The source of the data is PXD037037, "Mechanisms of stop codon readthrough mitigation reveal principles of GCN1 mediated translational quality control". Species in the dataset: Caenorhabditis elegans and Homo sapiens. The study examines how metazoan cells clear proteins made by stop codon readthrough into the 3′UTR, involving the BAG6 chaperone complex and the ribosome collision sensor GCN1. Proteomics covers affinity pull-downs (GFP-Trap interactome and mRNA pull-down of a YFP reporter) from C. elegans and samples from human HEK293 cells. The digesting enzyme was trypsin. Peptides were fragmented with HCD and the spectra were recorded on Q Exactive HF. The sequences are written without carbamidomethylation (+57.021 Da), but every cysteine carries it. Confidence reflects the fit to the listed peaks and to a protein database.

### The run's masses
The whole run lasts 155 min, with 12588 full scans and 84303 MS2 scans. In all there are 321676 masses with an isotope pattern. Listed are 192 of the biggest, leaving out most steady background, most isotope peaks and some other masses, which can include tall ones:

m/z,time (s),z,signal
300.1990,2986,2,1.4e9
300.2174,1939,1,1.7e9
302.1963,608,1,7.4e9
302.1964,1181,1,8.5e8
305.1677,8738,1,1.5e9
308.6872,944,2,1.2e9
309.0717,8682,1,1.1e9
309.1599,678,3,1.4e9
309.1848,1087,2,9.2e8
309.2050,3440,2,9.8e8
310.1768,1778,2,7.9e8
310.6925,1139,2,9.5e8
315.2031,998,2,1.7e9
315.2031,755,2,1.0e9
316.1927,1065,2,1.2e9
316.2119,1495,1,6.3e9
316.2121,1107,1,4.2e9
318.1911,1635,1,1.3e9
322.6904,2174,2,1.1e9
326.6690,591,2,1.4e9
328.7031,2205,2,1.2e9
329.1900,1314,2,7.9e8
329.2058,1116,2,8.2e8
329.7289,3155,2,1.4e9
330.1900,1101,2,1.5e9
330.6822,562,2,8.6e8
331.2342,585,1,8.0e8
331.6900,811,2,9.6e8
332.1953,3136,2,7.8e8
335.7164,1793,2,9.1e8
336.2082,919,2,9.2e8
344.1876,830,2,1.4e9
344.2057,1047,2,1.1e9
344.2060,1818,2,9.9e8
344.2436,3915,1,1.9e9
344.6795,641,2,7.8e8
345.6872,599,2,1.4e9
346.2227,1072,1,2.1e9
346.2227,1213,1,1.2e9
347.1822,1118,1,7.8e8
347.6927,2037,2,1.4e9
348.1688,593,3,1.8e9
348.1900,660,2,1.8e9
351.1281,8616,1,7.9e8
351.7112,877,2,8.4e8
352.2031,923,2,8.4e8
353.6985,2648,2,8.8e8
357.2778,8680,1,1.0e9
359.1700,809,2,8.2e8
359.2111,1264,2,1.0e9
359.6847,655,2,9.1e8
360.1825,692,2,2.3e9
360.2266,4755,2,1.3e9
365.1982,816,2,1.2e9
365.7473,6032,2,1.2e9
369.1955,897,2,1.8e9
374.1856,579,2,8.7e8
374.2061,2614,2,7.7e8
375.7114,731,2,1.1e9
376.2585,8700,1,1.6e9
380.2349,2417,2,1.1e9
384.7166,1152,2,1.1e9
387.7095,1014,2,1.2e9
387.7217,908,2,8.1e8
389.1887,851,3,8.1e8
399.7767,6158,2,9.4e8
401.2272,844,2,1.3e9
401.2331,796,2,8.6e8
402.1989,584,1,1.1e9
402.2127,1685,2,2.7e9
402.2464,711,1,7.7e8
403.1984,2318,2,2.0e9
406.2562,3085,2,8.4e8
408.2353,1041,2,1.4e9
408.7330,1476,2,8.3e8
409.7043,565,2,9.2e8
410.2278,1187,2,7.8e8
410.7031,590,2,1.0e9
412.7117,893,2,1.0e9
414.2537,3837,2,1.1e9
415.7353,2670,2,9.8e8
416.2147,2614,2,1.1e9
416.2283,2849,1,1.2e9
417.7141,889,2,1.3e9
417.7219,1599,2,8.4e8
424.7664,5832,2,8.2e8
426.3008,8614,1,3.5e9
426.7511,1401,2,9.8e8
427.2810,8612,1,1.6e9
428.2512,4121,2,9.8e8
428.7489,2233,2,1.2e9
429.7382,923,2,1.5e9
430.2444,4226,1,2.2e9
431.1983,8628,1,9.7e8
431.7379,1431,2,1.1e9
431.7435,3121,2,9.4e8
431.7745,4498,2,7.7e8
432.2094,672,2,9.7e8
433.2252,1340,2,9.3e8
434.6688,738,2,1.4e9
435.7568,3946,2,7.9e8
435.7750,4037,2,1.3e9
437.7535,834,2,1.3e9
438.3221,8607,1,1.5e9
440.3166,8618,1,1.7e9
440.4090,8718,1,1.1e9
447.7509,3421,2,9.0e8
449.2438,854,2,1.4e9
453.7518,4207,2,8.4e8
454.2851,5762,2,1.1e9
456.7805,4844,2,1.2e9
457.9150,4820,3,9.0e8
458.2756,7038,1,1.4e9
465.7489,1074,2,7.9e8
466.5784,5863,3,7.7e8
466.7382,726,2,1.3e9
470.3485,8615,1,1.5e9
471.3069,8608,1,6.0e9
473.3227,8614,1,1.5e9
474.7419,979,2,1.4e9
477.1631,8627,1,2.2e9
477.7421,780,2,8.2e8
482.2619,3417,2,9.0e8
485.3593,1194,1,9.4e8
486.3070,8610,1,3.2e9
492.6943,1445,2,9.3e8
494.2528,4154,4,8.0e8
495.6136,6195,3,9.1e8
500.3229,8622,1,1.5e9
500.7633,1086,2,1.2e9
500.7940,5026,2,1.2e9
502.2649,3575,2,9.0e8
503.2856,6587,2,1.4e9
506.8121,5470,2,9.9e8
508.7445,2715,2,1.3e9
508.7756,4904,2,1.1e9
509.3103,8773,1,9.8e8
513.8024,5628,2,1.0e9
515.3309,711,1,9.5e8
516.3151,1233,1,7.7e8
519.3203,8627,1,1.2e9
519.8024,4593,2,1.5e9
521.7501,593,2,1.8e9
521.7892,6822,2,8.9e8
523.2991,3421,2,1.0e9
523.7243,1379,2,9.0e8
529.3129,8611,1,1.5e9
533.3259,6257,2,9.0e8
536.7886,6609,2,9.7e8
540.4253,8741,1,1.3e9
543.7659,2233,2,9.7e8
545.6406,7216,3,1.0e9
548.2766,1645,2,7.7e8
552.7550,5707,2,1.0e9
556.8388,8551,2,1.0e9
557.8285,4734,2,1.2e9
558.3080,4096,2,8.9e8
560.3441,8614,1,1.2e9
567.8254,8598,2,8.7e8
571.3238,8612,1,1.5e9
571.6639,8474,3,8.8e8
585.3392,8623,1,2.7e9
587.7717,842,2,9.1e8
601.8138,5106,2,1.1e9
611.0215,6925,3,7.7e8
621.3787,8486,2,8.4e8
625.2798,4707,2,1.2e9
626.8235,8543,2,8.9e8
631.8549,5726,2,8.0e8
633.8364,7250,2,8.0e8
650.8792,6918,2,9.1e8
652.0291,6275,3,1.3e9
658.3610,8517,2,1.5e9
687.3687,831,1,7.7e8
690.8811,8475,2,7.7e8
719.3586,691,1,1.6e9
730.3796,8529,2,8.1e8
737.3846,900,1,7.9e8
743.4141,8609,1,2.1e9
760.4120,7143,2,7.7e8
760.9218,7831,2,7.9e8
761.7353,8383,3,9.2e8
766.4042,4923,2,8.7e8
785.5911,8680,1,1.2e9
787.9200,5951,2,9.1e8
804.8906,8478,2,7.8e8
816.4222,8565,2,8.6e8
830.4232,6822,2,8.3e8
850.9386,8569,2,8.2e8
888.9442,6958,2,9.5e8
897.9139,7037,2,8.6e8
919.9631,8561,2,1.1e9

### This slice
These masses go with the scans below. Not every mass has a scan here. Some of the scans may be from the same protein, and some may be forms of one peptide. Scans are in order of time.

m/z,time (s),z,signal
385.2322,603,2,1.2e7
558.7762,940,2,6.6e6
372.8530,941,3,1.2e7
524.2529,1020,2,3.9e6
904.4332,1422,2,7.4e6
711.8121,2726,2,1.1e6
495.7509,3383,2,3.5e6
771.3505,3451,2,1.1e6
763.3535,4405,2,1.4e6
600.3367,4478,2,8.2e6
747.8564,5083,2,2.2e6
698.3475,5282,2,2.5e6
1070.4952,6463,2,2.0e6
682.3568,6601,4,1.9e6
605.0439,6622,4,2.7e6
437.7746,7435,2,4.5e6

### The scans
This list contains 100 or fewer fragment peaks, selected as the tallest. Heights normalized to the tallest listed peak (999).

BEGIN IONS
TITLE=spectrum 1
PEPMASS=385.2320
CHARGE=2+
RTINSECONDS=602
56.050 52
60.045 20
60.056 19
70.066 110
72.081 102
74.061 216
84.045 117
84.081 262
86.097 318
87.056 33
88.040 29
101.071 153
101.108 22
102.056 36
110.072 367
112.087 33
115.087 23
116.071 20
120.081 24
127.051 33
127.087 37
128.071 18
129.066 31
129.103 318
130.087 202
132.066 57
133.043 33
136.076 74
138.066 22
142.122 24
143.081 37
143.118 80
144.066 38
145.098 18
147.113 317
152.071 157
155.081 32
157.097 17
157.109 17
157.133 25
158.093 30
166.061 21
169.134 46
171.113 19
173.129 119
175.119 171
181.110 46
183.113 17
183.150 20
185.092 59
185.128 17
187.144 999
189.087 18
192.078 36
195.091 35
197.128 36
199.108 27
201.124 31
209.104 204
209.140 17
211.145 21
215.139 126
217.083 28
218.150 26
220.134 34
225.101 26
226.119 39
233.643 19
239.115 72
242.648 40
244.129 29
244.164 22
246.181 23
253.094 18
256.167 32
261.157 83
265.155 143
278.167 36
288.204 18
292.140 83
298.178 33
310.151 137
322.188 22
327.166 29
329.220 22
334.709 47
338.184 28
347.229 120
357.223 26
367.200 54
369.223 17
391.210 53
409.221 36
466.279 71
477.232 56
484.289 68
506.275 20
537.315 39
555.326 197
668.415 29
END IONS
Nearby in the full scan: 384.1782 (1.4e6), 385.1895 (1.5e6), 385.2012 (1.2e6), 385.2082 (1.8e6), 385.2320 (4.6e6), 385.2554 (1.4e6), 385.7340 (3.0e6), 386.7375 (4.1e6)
Potential peptides:
- TLAHTVK: 0.99
Source protein: Non-lysosomal glucosylceramidase (CELE_R08F11.1, O01893)
Fragment assignments: imm V 72.08 | a1+ 74.06 | imm K-NH3 84.08 | imm L/I 86.10 | imm K 101.11 | imm H 110.07 | y1-H2O+ 129.10 | y1-NH3+ 130.09 | y1+ 147.11 | internal LA-CO 157.13 | internal TV-CO 173.13 | internal AH-CO 181.11 | internal TV-H2O 183.11 | internal LA 185.13 | a2+ 187.14 | b2-H2O+ 197.13 | internal TV 201.12 | internal AH 209.10 | b2+ 215.14 | y4-H2O++ 233.64 | internal HT 239.12 | y4++ 242.65 | y2+ 246.18 | y5++ 278.17 | internal AHT-H2O 292.14 | internal AHT 310.15 | internal LAH 322.19 | y3-H2O+ 329.22 | y6++ 334.71 | internal HTV 338.18 | y3+ 347.23 | internal AHTV 409.22 | y4-H2O+ 466.28 | y4+ 484.29 | b5-H2O+ 506.28 | y5-H2O+ 537.32 | y5+ 555.33 | y6+ 668.42

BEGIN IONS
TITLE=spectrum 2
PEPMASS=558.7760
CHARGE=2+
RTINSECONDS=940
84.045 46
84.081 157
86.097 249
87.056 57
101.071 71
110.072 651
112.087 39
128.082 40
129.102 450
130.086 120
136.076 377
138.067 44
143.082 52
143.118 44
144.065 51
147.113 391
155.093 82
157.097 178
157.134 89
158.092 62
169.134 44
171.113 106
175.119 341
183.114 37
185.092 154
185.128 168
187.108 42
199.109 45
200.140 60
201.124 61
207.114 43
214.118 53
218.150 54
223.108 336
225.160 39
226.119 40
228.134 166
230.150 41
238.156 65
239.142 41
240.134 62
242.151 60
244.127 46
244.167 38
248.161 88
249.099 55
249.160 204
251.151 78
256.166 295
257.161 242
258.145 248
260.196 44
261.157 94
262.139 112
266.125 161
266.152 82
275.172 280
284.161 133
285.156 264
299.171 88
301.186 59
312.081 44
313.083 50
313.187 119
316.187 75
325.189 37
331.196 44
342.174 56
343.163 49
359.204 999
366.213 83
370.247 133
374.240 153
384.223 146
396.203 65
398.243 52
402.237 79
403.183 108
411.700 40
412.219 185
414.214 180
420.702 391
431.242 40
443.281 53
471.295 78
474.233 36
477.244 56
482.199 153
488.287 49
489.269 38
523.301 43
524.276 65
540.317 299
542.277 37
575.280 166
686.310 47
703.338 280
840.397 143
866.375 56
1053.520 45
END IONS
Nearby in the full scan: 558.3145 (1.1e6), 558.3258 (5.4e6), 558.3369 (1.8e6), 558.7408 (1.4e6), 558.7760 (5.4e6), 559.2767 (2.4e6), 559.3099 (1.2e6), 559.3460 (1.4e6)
Potential peptides:
- YLHQTDPSR: 0.99
Source protein: Uncharacterized integrin beta-like protein C05D9.3 (C05D9.3, Q9GYK2)
Fragment assignments: imm Q-NH3 84.05 | imm L/I 86.10 | imm Q 101.07 | imm H 110.07 | imm R-NH3 112.09 | imm Y 136.08 | y1-NH3+ 158.09 | y1+ 175.12 | a2+ 249.16 | y3-NH3+ 342.17 | y3+ 359.20 | b3-H2O+ 396.20 | y7-H2O++ 411.70 | b3+ 414.21 | y7++ 420.70 | y4+ 474.23 | y8++ 477.24 | internal HQTD 482.20 | b4+ 542.28 | y5+ 575.28 | y6-NH3+ 686.31 | y6+ 703.34 | y7+ 840.40

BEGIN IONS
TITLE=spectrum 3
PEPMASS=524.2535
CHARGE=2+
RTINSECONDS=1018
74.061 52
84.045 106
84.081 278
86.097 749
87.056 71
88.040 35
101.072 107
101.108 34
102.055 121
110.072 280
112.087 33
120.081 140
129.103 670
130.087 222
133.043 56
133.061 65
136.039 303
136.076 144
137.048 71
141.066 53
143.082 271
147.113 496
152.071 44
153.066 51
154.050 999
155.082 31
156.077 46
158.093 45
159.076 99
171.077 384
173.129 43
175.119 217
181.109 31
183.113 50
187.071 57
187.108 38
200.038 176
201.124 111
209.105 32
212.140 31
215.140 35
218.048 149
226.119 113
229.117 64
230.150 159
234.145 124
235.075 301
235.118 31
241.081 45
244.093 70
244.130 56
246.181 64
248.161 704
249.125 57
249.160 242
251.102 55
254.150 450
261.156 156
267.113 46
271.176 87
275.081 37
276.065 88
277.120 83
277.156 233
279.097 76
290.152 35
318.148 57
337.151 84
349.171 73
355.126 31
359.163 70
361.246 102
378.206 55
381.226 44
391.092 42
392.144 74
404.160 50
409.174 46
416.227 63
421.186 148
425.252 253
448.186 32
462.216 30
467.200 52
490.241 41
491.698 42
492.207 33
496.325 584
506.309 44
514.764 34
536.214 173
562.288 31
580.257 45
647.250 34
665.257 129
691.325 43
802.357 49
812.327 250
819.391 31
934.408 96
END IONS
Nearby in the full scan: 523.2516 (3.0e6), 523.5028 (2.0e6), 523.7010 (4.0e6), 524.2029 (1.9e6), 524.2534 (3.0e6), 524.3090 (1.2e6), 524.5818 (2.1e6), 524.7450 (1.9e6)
Potential peptides:
- IDQENVDSK: 0.99
Source protein: Copper transport protein (chca-1, Q5CZ44)
Fragment assignments: imm E-H2O 84.05 | imm K-NH3 84.08 | imm L/I 86.10 | imm N 87.06 | imm D 88.04 | imm Q 101.07 | imm K 101.11 | imm E 102.06 | y1-H2O+ 129.10 | y1-NH3+ 130.09 | y1+ 147.11 | a2+ 201.12 | b2+ 229.12 | y2+ 234.15 | y3+ 349.17 | y5+ 562.29 | y6+ 691.33 | y7-NH3+ 802.36 | y7+ 819.39 | y8+ 934.41
Probably co-isolated: SM[Oxidation]FEDCNK (2+), giving b2+ 235.08 | y2+ 261.16 | y3+ 421.19 | y4+ 536.21 | y5+ 665.26 | y6+ 812.33

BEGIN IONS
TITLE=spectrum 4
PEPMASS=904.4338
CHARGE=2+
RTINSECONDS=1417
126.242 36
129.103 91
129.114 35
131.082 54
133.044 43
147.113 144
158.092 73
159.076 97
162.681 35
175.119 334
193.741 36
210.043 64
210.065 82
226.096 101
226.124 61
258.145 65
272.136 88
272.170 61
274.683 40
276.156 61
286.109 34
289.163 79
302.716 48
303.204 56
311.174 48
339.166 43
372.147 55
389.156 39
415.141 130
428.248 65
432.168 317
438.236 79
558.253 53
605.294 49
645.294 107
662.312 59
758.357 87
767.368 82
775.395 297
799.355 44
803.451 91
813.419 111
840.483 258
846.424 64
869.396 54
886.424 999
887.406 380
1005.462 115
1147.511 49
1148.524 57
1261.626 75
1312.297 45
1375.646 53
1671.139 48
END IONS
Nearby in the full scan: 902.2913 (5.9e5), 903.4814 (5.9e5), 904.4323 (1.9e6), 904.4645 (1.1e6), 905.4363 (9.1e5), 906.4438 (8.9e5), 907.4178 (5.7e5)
Potential peptides: no reliable match

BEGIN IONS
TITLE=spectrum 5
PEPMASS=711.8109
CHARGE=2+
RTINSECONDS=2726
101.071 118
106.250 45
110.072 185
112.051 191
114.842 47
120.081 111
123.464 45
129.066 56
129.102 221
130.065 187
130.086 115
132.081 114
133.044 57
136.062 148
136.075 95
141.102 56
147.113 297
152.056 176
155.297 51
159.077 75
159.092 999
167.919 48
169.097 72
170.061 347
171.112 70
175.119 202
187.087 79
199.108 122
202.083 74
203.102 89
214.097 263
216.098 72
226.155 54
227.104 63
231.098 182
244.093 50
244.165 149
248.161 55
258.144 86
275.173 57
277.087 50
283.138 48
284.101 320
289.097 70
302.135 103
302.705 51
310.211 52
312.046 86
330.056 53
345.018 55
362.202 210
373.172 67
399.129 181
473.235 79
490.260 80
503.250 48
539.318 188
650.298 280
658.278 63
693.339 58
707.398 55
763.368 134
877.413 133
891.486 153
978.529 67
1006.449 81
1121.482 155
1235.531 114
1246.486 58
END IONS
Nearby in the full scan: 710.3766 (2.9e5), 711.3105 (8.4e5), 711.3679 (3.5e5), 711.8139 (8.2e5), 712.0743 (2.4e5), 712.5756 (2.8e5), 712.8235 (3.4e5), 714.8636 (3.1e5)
Potential peptides:
- WNDENLCQSQK at M+1: 0.99
Source protein: Non-lysosomal glucosylceramidase (CELE_R08F11.1, O01893)
Fragment assignments: imm Q 101.07 | y1-H2O+ 129.10 | y1-NH3+ 130.09 | imm C(cam) 133.04 | y1+ 147.11 | imm W 159.09 | y2-NH3+ 258.14 | y2+ 275.17 | b2-NH3+ 284.10 | y3+ 362.20 | b3-NH3+ 399.13 | y4-NH3+ 473.24 | y4+ 490.26 | y5+ 650.30 | y6+ 763.37 | y7+ 877.41 | y8+ 1006.45 | y9+ 1121.48 | y10+ 1235.53

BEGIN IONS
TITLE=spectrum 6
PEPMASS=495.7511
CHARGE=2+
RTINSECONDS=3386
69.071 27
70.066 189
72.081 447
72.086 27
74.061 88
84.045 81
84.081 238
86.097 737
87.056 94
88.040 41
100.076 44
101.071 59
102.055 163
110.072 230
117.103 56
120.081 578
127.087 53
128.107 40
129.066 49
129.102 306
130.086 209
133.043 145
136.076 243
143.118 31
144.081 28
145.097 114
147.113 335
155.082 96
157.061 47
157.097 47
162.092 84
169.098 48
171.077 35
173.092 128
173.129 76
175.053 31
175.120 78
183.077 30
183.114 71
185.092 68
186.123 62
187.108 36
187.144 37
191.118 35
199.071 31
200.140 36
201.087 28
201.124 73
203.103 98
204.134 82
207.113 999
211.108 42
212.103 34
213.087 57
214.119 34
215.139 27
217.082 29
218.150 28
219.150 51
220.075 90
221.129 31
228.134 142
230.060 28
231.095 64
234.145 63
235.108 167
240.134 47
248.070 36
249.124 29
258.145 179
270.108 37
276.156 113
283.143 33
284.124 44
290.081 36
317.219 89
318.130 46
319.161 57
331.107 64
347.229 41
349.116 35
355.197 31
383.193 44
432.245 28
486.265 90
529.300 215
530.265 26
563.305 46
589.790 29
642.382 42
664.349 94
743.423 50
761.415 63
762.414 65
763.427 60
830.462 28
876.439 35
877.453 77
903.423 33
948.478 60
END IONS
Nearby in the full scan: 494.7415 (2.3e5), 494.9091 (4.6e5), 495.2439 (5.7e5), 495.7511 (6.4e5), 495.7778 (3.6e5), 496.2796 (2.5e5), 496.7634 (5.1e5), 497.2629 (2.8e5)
Potential peptides:
- CSTLPDGLK: 0.95
Source protein: Ribosomal L1 domain-containing protein (CELE_F53F4.11, Q20720)
Fragment assignments: imm P 70.07 | imm T 74.06 | imm K-NH3 84.08 | imm L/I 86.10 | imm D 88.04 | y1-H2O+ 129.10 | y1-NH3+ 130.09 | a1+ 133.04 | y1+ 147.11 | a2+ 220.08 | b2-H2O+ 230.06 | b2+ 248.07 | internal PDG 270.11 | y3+ 317.22 | b3-H2O+ 331.11 | b3+ 349.12 | internal LPDG 383.19 | y4+ 432.25 | y5+ 529.30 | y6+ 642.38 | y7+ 743.42 | y8+ 830.46

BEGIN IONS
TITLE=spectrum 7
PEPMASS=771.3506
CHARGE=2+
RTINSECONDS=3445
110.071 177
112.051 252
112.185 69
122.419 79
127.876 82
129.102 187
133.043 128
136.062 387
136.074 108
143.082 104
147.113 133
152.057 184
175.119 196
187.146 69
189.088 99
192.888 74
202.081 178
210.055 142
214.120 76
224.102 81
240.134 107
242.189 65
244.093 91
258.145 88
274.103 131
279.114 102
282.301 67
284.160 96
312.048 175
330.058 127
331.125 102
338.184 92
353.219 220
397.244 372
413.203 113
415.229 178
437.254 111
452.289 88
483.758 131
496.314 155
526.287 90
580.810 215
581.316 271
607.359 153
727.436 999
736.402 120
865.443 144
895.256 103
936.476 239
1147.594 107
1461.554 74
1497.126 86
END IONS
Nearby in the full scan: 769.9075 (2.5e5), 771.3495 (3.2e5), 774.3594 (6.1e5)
Potential peptides:
- SNEQM[Oxidation]AEEAVVYR: 0.99
Source protein: Nitrilase and fragile histidine triad fusion protein NitFhit (nft-1, O76463)
Fragment assignments: imm Y 136.07 | y1+ 175.12 | b2+ 202.08 | b3+ 331.13 | y2+ 338.18 | y3+ 437.25 | y5+ 607.36 | y6+ 736.40 | y7+ 865.44 | y8+ 936.48

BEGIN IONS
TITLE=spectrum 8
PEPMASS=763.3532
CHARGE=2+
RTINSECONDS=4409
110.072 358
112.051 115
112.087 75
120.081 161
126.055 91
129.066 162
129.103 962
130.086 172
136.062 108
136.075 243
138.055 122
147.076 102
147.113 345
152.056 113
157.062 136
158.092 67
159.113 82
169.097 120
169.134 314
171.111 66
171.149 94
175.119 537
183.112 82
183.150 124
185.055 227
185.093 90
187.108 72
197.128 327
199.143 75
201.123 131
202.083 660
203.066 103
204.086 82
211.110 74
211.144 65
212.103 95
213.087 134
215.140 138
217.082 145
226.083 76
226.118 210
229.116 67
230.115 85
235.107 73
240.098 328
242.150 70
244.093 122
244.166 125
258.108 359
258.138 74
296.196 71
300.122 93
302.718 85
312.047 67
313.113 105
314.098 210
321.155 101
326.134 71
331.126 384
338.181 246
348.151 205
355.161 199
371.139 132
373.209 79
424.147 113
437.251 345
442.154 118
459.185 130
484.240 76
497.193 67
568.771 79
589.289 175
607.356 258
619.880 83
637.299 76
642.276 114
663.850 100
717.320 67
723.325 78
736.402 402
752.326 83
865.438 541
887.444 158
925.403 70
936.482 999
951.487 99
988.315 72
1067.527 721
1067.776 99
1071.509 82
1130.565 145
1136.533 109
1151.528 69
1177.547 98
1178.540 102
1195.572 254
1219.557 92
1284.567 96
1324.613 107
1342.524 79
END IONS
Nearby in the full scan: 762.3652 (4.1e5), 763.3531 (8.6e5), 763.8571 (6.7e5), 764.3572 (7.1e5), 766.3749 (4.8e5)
Relative to scan 7, this peptide measures about 15.99 Da lighter. Recurring here: that scan's b3+, y1+, y2+, y3+, y5+, y6+, y7+ and y8+.
Potential peptides:
- SNEQMAEEAVVYR: 0.99
Source protein: Nitrilase and fragile histidine triad fusion protein NitFhit (nft-1, O76463)
Fragment assignments: imm R-NH3 112.09 | imm Y 136.08 | y1-NH3+ 158.09 | internal AV 171.11 | internal VV-CO 171.15 | y1+ 175.12 | b2-NH3+ 185.06 | internal VV 199.14 | b2+ 202.08 | internal NE-H2O 226.08 | internal EQ-CO 230.12 | internal EQ-H2O 240.10 | internal NE 244.09 | internal EQ 258.11 | b3-H2O+ 313.11 | b3-NH3+ 314.10 | y2-NH3+ 321.16 | b3+ 331.13 | y2+ 338.18 | y3+ 437.25 | b4-NH3+ 442.15 | b4+ 459.19 | y10-H2O++ 589.29 | y5+ 607.36 | y6+ 736.40 | y7+ 865.44 | y8+ 936.48 | y9+ 1067.53 | y10-H2O+ 1177.55 | y10-NH3+ 1178.54 | y10+ 1195.57 | y11+ 1324.61

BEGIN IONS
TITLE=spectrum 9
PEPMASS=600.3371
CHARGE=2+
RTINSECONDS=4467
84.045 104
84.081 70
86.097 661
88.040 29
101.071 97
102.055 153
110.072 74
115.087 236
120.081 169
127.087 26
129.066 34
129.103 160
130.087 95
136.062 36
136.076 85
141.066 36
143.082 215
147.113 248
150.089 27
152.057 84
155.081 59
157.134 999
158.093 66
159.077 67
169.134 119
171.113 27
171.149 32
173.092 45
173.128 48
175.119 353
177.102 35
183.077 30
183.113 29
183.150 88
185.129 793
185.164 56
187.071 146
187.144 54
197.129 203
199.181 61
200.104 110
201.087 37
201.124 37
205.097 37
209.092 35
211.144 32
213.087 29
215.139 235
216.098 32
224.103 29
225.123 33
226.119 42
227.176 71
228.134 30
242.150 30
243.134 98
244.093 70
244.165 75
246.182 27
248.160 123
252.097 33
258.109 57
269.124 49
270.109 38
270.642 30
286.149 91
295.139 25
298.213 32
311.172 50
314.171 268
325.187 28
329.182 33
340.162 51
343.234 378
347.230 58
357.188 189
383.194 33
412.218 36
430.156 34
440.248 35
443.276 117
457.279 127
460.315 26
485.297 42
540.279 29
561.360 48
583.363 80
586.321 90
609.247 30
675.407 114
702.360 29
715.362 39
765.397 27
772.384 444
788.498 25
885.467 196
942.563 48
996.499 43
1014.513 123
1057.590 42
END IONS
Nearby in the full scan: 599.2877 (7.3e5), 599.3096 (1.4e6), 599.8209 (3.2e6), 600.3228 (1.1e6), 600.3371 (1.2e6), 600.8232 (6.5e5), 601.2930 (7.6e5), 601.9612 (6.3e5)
Potential peptides:
- AADGPINTIVTK: 0.99
Source protein: Ribosomal L1 domain-containing protein (CELE_F53F4.11, Q20720)
Fragment assignments: imm K-NH3 84.08 | imm L/I 86.10 | imm D 88.04 | a2+ 115.09 | y1-H2O+ 129.10 | y1-NH3+ 130.09 | b2+ 143.08 | y1+ 147.11 | internal ADG 244.09 | y2+ 248.16 | b3+ 258.11 | internal DGP 270.11 | internal INT-H2O 311.17 | internal PIN 325.19 | internal INT 329.18 | y3+ 347.23 | internal DGPI 383.19 | y8++ 443.28 | y4+ 460.32 | y5+ 561.36 | y6+ 675.41 | y7+ 788.50 | y9+ 942.56 | y10+ 1057.59

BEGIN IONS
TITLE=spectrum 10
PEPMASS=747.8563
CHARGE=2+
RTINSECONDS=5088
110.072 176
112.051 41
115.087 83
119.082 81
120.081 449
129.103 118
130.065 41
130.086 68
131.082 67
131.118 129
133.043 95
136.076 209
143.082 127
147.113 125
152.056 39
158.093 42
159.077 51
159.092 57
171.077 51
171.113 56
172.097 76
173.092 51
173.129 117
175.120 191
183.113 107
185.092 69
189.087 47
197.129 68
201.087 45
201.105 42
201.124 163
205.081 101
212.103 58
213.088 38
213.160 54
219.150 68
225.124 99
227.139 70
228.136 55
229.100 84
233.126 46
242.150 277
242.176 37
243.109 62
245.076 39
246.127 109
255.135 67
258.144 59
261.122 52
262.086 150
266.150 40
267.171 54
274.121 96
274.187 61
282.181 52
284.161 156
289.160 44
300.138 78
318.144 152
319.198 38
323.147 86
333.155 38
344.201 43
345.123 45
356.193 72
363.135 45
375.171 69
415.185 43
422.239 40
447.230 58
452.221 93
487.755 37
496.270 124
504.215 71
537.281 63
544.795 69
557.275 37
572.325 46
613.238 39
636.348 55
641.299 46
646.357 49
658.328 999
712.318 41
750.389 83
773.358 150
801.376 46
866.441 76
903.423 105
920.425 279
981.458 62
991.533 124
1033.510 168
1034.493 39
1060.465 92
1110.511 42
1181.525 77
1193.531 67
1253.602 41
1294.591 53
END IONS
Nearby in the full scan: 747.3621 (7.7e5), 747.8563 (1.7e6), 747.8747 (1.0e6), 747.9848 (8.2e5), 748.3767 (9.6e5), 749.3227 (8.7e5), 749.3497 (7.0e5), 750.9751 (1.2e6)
Potential peptides:
- VTTCLFDPNGTGGR: 0.99
Source protein: Non-lysosomal glucosylceramidase (CELE_R08F11.1, O01893)
Fragment assignments: imm F 120.08 | imm C(cam) 133.04 | y1-NH3+ 158.09 | a2+ 173.13 | y1+ 175.12 | b2-H2O+ 183.11 | b2+ 201.12 | b3-H2O+ 284.16 | y3+ 289.16 | internal TTC-H2O 345.12 | internal TTC 363.14 | internal TCL 375.17 | y5+ 447.23 | b5-H2O+ 557.28 | y7-NH3+ 641.30 | y7+ 658.33 | y8+ 773.36 | y9+ 920.43 | y10+ 1033.51 | y11+ 1193.53 | y12+ 1294.59

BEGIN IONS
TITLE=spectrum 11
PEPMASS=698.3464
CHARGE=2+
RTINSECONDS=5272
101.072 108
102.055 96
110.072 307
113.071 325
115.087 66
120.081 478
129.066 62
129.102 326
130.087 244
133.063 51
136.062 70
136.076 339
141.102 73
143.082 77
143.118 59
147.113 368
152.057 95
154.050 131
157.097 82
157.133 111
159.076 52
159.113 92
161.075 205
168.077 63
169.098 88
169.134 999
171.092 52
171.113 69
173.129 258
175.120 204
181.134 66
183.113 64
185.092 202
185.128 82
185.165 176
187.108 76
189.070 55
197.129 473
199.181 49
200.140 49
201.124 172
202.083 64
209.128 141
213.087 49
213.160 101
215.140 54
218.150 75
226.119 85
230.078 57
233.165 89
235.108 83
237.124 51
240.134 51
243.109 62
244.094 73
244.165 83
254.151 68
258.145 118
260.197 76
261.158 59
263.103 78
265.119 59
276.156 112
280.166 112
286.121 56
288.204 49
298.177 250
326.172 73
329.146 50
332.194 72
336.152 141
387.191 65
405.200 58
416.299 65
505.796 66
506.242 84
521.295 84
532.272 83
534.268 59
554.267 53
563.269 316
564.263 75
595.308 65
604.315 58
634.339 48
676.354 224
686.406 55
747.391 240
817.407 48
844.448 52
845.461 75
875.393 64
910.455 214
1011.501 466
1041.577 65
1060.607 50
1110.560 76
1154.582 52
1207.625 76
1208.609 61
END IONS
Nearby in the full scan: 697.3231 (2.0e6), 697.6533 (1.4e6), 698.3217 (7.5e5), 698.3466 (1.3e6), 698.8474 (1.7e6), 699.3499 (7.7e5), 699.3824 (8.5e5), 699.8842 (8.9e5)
Potential peptides:
- GMPVTYAIGTEEK: 0.99
Source protein: Non-lysosomal glucosylceramidase (CELE_R08F11.1, O01893)
Fragment assignments: imm E 102.06 | y1-H2O+ 129.10 | y1-NH3+ 130.09 | imm Y 136.08 | y1+ 147.11 | a2+ 161.08 | b2+ 189.07 | y2-H2O+ 258.15 | y2+ 276.16 | internal PVT-H2O 280.17 | b3+ 286.12 | internal PVT 298.18 | y3-H2O+ 387.19 | y3+ 405.20 | y4+ 506.24 | y5+ 563.27 | y11-H2O++ 595.31 | y11++ 604.32 | y6+ 676.35 | y7+ 747.39 | y8+ 910.46 | y9+ 1011.50 | y11+ 1207.63

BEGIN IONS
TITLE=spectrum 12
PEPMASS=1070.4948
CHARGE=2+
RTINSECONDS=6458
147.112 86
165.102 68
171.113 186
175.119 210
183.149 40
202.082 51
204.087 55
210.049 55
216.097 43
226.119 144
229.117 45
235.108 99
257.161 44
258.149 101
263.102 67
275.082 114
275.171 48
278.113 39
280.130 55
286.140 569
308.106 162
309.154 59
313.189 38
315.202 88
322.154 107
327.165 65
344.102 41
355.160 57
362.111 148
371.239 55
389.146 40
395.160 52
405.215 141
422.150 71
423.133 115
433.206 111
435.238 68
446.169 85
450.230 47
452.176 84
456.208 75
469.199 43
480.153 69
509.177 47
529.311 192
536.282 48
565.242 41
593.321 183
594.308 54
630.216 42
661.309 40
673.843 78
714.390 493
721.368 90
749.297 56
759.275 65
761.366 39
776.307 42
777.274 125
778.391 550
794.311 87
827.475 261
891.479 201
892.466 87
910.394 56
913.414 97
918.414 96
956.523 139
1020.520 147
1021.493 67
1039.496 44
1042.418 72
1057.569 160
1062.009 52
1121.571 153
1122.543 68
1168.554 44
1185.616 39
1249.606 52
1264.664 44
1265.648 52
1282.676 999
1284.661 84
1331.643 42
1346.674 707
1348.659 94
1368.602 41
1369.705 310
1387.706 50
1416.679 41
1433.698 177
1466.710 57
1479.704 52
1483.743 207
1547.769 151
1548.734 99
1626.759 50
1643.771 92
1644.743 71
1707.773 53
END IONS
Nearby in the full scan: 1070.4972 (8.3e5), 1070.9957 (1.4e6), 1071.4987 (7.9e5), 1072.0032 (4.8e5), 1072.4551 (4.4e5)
Potential peptides:
- GLDFCNSPQTEIGQGTIM[Oxidation]R: 0.99
Source protein: UPAR/Ly6 domain-containing protein (CELE_F55B11.4, O17890)
Fragment assignments: b2+ 171.11 | y1+ 175.12 | a3+ 258.15 | b3+ 286.14 | internal PQT-H2O 309.15 | y2+ 322.15 | internal PQT 327.17 | internal CNS-H2O 344.10 | internal CNS 362.11 | y3-CH4SO+ 371.24 | a4+ 405.22 | internal FCN 422.15 | internal DFC 423.13 | b4+ 433.21 | y3+ 435.24 | internal PQTE 456.21 | y5-CH4SO+ 529.31 | y4+ 536.28 | y12++ 673.84 | y7-CH4SO+ 714.39 | y6+ 721.37 | y7-NH3+ 761.37 | b7-H2O+ 776.31 | b7-NH3+ 777.27 | y7+ 778.39 | b7+ 794.31 | y8-CH4SO+ 827.48 | y8+ 891.48 | y9-CH4SO+ 956.52 | y9+ 1020.52 | y10-CH4SO+ 1057.57 | y10+ 1121.57 | y11-CH4SO+ 1185.62 | y11+ 1249.61 | y12-CH4SO+ 1282.68 | y12+ 1346.67 | y13-CH4SO+ 1369.71 | y13-NH3+ 1416.68 | y13+ 1433.70 | y14-CH4SO+ 1483.74 | y14+ 1547.77 | y15-CH4SO+ 1643.77 | y15+ 1707.77

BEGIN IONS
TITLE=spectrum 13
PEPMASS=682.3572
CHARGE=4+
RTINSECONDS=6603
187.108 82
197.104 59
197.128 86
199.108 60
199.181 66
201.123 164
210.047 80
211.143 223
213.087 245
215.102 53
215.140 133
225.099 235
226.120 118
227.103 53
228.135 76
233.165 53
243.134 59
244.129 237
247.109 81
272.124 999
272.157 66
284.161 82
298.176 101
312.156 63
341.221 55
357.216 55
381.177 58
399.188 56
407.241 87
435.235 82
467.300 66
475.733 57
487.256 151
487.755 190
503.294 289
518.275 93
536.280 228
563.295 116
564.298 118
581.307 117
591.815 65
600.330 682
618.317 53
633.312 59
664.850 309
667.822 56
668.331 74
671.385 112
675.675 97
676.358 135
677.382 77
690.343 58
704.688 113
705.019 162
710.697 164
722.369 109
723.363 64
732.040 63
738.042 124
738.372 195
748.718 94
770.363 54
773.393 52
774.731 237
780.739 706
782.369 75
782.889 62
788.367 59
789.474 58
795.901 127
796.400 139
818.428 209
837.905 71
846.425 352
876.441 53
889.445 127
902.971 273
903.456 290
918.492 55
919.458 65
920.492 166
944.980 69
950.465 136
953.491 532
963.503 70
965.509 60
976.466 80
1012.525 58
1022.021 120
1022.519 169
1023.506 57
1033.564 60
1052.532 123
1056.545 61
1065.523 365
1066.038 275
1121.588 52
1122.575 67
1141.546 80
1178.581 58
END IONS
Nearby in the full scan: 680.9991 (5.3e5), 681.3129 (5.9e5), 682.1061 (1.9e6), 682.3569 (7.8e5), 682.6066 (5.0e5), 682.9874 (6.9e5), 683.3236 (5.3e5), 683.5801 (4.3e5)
Potential peptides: no peptide assigned

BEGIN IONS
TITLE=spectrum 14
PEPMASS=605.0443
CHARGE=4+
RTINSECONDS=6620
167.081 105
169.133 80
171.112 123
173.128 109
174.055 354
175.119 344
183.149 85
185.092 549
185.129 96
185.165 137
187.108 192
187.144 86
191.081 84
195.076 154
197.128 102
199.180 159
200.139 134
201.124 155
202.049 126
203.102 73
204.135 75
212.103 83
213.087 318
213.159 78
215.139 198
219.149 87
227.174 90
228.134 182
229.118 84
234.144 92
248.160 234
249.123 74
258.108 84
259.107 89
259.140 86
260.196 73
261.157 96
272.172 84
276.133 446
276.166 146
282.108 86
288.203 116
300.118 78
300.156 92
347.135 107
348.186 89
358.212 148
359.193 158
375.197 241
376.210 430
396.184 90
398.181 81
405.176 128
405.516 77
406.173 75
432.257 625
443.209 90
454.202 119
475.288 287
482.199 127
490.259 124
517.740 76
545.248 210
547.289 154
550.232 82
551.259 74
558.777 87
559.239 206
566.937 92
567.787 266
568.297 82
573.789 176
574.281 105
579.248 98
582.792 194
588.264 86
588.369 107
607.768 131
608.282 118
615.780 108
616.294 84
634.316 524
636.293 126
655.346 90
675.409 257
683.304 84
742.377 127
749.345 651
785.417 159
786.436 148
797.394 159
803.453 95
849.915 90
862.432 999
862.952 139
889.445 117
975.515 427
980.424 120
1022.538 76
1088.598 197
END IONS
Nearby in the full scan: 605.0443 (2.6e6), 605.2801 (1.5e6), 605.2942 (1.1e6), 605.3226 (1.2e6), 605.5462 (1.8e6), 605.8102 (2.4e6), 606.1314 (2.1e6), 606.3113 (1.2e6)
Potential peptides:
- DPSDAAHPWNTHLIIDSDGVTR: 0.99
Source protein: Nitrilase and fragile histidine triad fusion protein NitFhit (nft-1, O76463)
Fragment assignments: y1+ 175.12 | a2+ 185.09 | b2-H2O+ 195.08 | b2+ 213.09 | internal DAA 258.11 | y2-NH3+ 259.14 | y2+ 276.17 | b3-H2O+ 282.11 | b3+ 300.12 | y3-NH3+ 358.21 | internal PWN 398.18 | y4+ 432.26 | y5+ 547.29 | y6+ 634.32 | internal PWNTH 636.29 | y12-NH3++ 655.35 | y7+ 749.35 | y8+ 862.43 | y9+ 975.52 | y10+ 1088.60

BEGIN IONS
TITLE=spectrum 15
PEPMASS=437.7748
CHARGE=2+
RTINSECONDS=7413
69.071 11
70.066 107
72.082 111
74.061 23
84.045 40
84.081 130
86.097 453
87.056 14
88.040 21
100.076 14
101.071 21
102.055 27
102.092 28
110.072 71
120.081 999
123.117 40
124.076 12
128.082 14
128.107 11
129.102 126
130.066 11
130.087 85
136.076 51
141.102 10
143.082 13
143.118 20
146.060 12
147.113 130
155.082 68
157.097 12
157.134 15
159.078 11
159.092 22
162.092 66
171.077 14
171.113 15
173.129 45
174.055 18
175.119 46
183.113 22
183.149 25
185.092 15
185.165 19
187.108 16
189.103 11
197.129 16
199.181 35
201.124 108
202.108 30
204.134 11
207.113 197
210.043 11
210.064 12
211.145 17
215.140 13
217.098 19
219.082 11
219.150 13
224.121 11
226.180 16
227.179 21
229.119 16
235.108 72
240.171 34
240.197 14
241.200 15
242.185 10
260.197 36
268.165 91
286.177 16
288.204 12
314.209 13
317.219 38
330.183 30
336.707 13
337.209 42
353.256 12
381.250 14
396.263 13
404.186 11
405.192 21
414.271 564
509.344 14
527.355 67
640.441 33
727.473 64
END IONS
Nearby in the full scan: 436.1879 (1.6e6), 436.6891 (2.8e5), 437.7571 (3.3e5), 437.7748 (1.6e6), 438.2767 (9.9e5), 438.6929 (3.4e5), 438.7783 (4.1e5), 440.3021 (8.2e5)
Potential peptides:
- FSIIPGIK: 0.99
Source protein: Non-lysosomal glucosylceramidase (CELE_R08F11.1, O01893)
Fragment assignments: imm P 70.07 | imm K-NH3 84.08 | imm L/I 86.10 | imm F 120.08 | y1-H2O+ 129.10 | y1-NH3+ 130.09 | internal GI-CO 143.12 | y1+ 147.11 | internal PG 155.08 | internal GI 171.11 | internal SI-CO 173.13 | internal SI-H2O 183.11 | internal IP-CO 183.15 | internal SI 201.12 | a2+ 207.11 | internal IP 211.15 | b2-H2O+ 217.10 | b2+ 235.11 | y2-H2O+ 242.19 | y2+ 260.20 | internal IPG 268.17 | internal SII 314.21 | y3+ 317.22 | b3-H2O+ 330.18 | internal IIPG 381.25 | y4-H2O+ 396.26 | y4+ 414.27 | y5+ 527.36 | y6+ 640.44 | y7+ 727.47

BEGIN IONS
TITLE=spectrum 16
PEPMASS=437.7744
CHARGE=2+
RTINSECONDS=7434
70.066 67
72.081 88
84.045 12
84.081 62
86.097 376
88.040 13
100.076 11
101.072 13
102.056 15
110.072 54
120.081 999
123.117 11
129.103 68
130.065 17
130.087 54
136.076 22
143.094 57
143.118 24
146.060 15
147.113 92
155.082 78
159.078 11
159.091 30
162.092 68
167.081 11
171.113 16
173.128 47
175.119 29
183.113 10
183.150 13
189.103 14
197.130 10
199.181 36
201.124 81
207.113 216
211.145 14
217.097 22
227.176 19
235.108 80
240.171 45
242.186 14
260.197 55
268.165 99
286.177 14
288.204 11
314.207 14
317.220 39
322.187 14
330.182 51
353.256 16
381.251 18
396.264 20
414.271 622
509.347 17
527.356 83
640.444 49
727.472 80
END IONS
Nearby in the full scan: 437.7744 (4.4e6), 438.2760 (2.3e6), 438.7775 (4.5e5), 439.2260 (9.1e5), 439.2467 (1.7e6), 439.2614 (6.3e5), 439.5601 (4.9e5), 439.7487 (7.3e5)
The same precursor as scan 15 and at about the same time. The peaks in common include scan 15's b2+, y1+, y2+, y3+, y4+, y5+, y6+ and y7+.
Potential peptides:
- FSIIPGIK: 0.99
Source protein: Non-lysosomal glucosylceramidase (CELE_R08F11.1, O01893)
Fragment assignments: imm P 70.07 | imm K-NH3 84.08 | imm L/I 86.10 | imm F 120.08 | y1-H2O+ 129.10 | y1-NH3+ 130.09 | internal GI-CO 143.12 | y1+ 147.11 | internal PG 155.08 | internal GI 171.11 | internal SI-CO 173.13 | internal SI-H2O 183.11 | internal IP-CO 183.15 | internal II-CO 199.18 | internal SI 201.12 | a2+ 207.11 | internal IP 211.15 | b2-H2O+ 217.10 | internal II 227.18 | b2+ 235.11 | y2-H2O+ 242.19 | y2+ 260.20 | internal IPG 268.17 | internal SII 314.21 | y3+ 317.22 | b3-H2O+ 330.18 | internal IIPG 381.25 | y4-H2O+ 396.26 | y4+ 414.27 | y5+ 527.36 | y6+ 640.44 | y7+ 727.47

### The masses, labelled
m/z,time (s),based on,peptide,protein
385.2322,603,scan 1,TLAHTVK,Non-lysosomal glucosylceramidase (O01893)
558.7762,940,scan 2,YLHQTDPSR,C05D9.3
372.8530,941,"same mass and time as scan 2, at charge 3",YLHQTDPSR,C05D9.3
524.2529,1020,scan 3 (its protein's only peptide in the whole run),IDQENVDSK,chca-1 (rests on one peptide)
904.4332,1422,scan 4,not assigned,-
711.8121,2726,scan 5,WNDENLCQSQK at M+1,Non-lysosomal glucosylceramidase (O01893)
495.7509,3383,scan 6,CSTLPDGLK,Ribosomal L1 domain-containing protein (Q20720)
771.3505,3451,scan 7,SNEQM[Oxidation]AEEAVVYR,nft-1
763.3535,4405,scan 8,SNEQMAEEAVVYR,nft-1
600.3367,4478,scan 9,AADGPINTIVTK,Ribosomal L1 domain-containing protein (Q20720)
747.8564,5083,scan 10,VTTCLFDPNGTGGR,Non-lysosomal glucosylceramidase (O01893)
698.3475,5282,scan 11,GMPVTYAIGTEEK,Non-lysosomal glucosylceramidase (O01893)
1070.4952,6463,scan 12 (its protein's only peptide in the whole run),GLDFCNSPQTEIGQGTIM[Oxidation]R,UPAR/Ly6 domain-containing protein (O17890) (rests on one peptide)
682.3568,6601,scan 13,not assigned,-
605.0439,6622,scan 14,DPSDAAHPWNTHLIIDSDGVTR,nft-1
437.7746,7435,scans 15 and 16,FSIIPGIK,Non-lysosomal glucosylceramidase (O01893)

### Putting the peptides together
- Scans 1, 5, 10, 11, 15 and 16: 5 peptides of Non-lysosomal glucosylceramidase (CELE_R08F11.1, O01893). These scans cover residues 99-106, 231-241, 251-270 and 275-288 of its 819 residues.
- Scans 6 and 9: 2 peptides of Ribosomal L1 domain-containing protein (CELE_F53F4.11, Q20720). These scans cover residues 445-453 and 526-537 of its 543 residues.
- Scans 7, 8 and 14: 2 peptides of Nitrilase and fragile histidine triad fusion protein NitFhit (nft-1, O76463). These scans cover residues 101-122 and 425-437 of its 440 residues.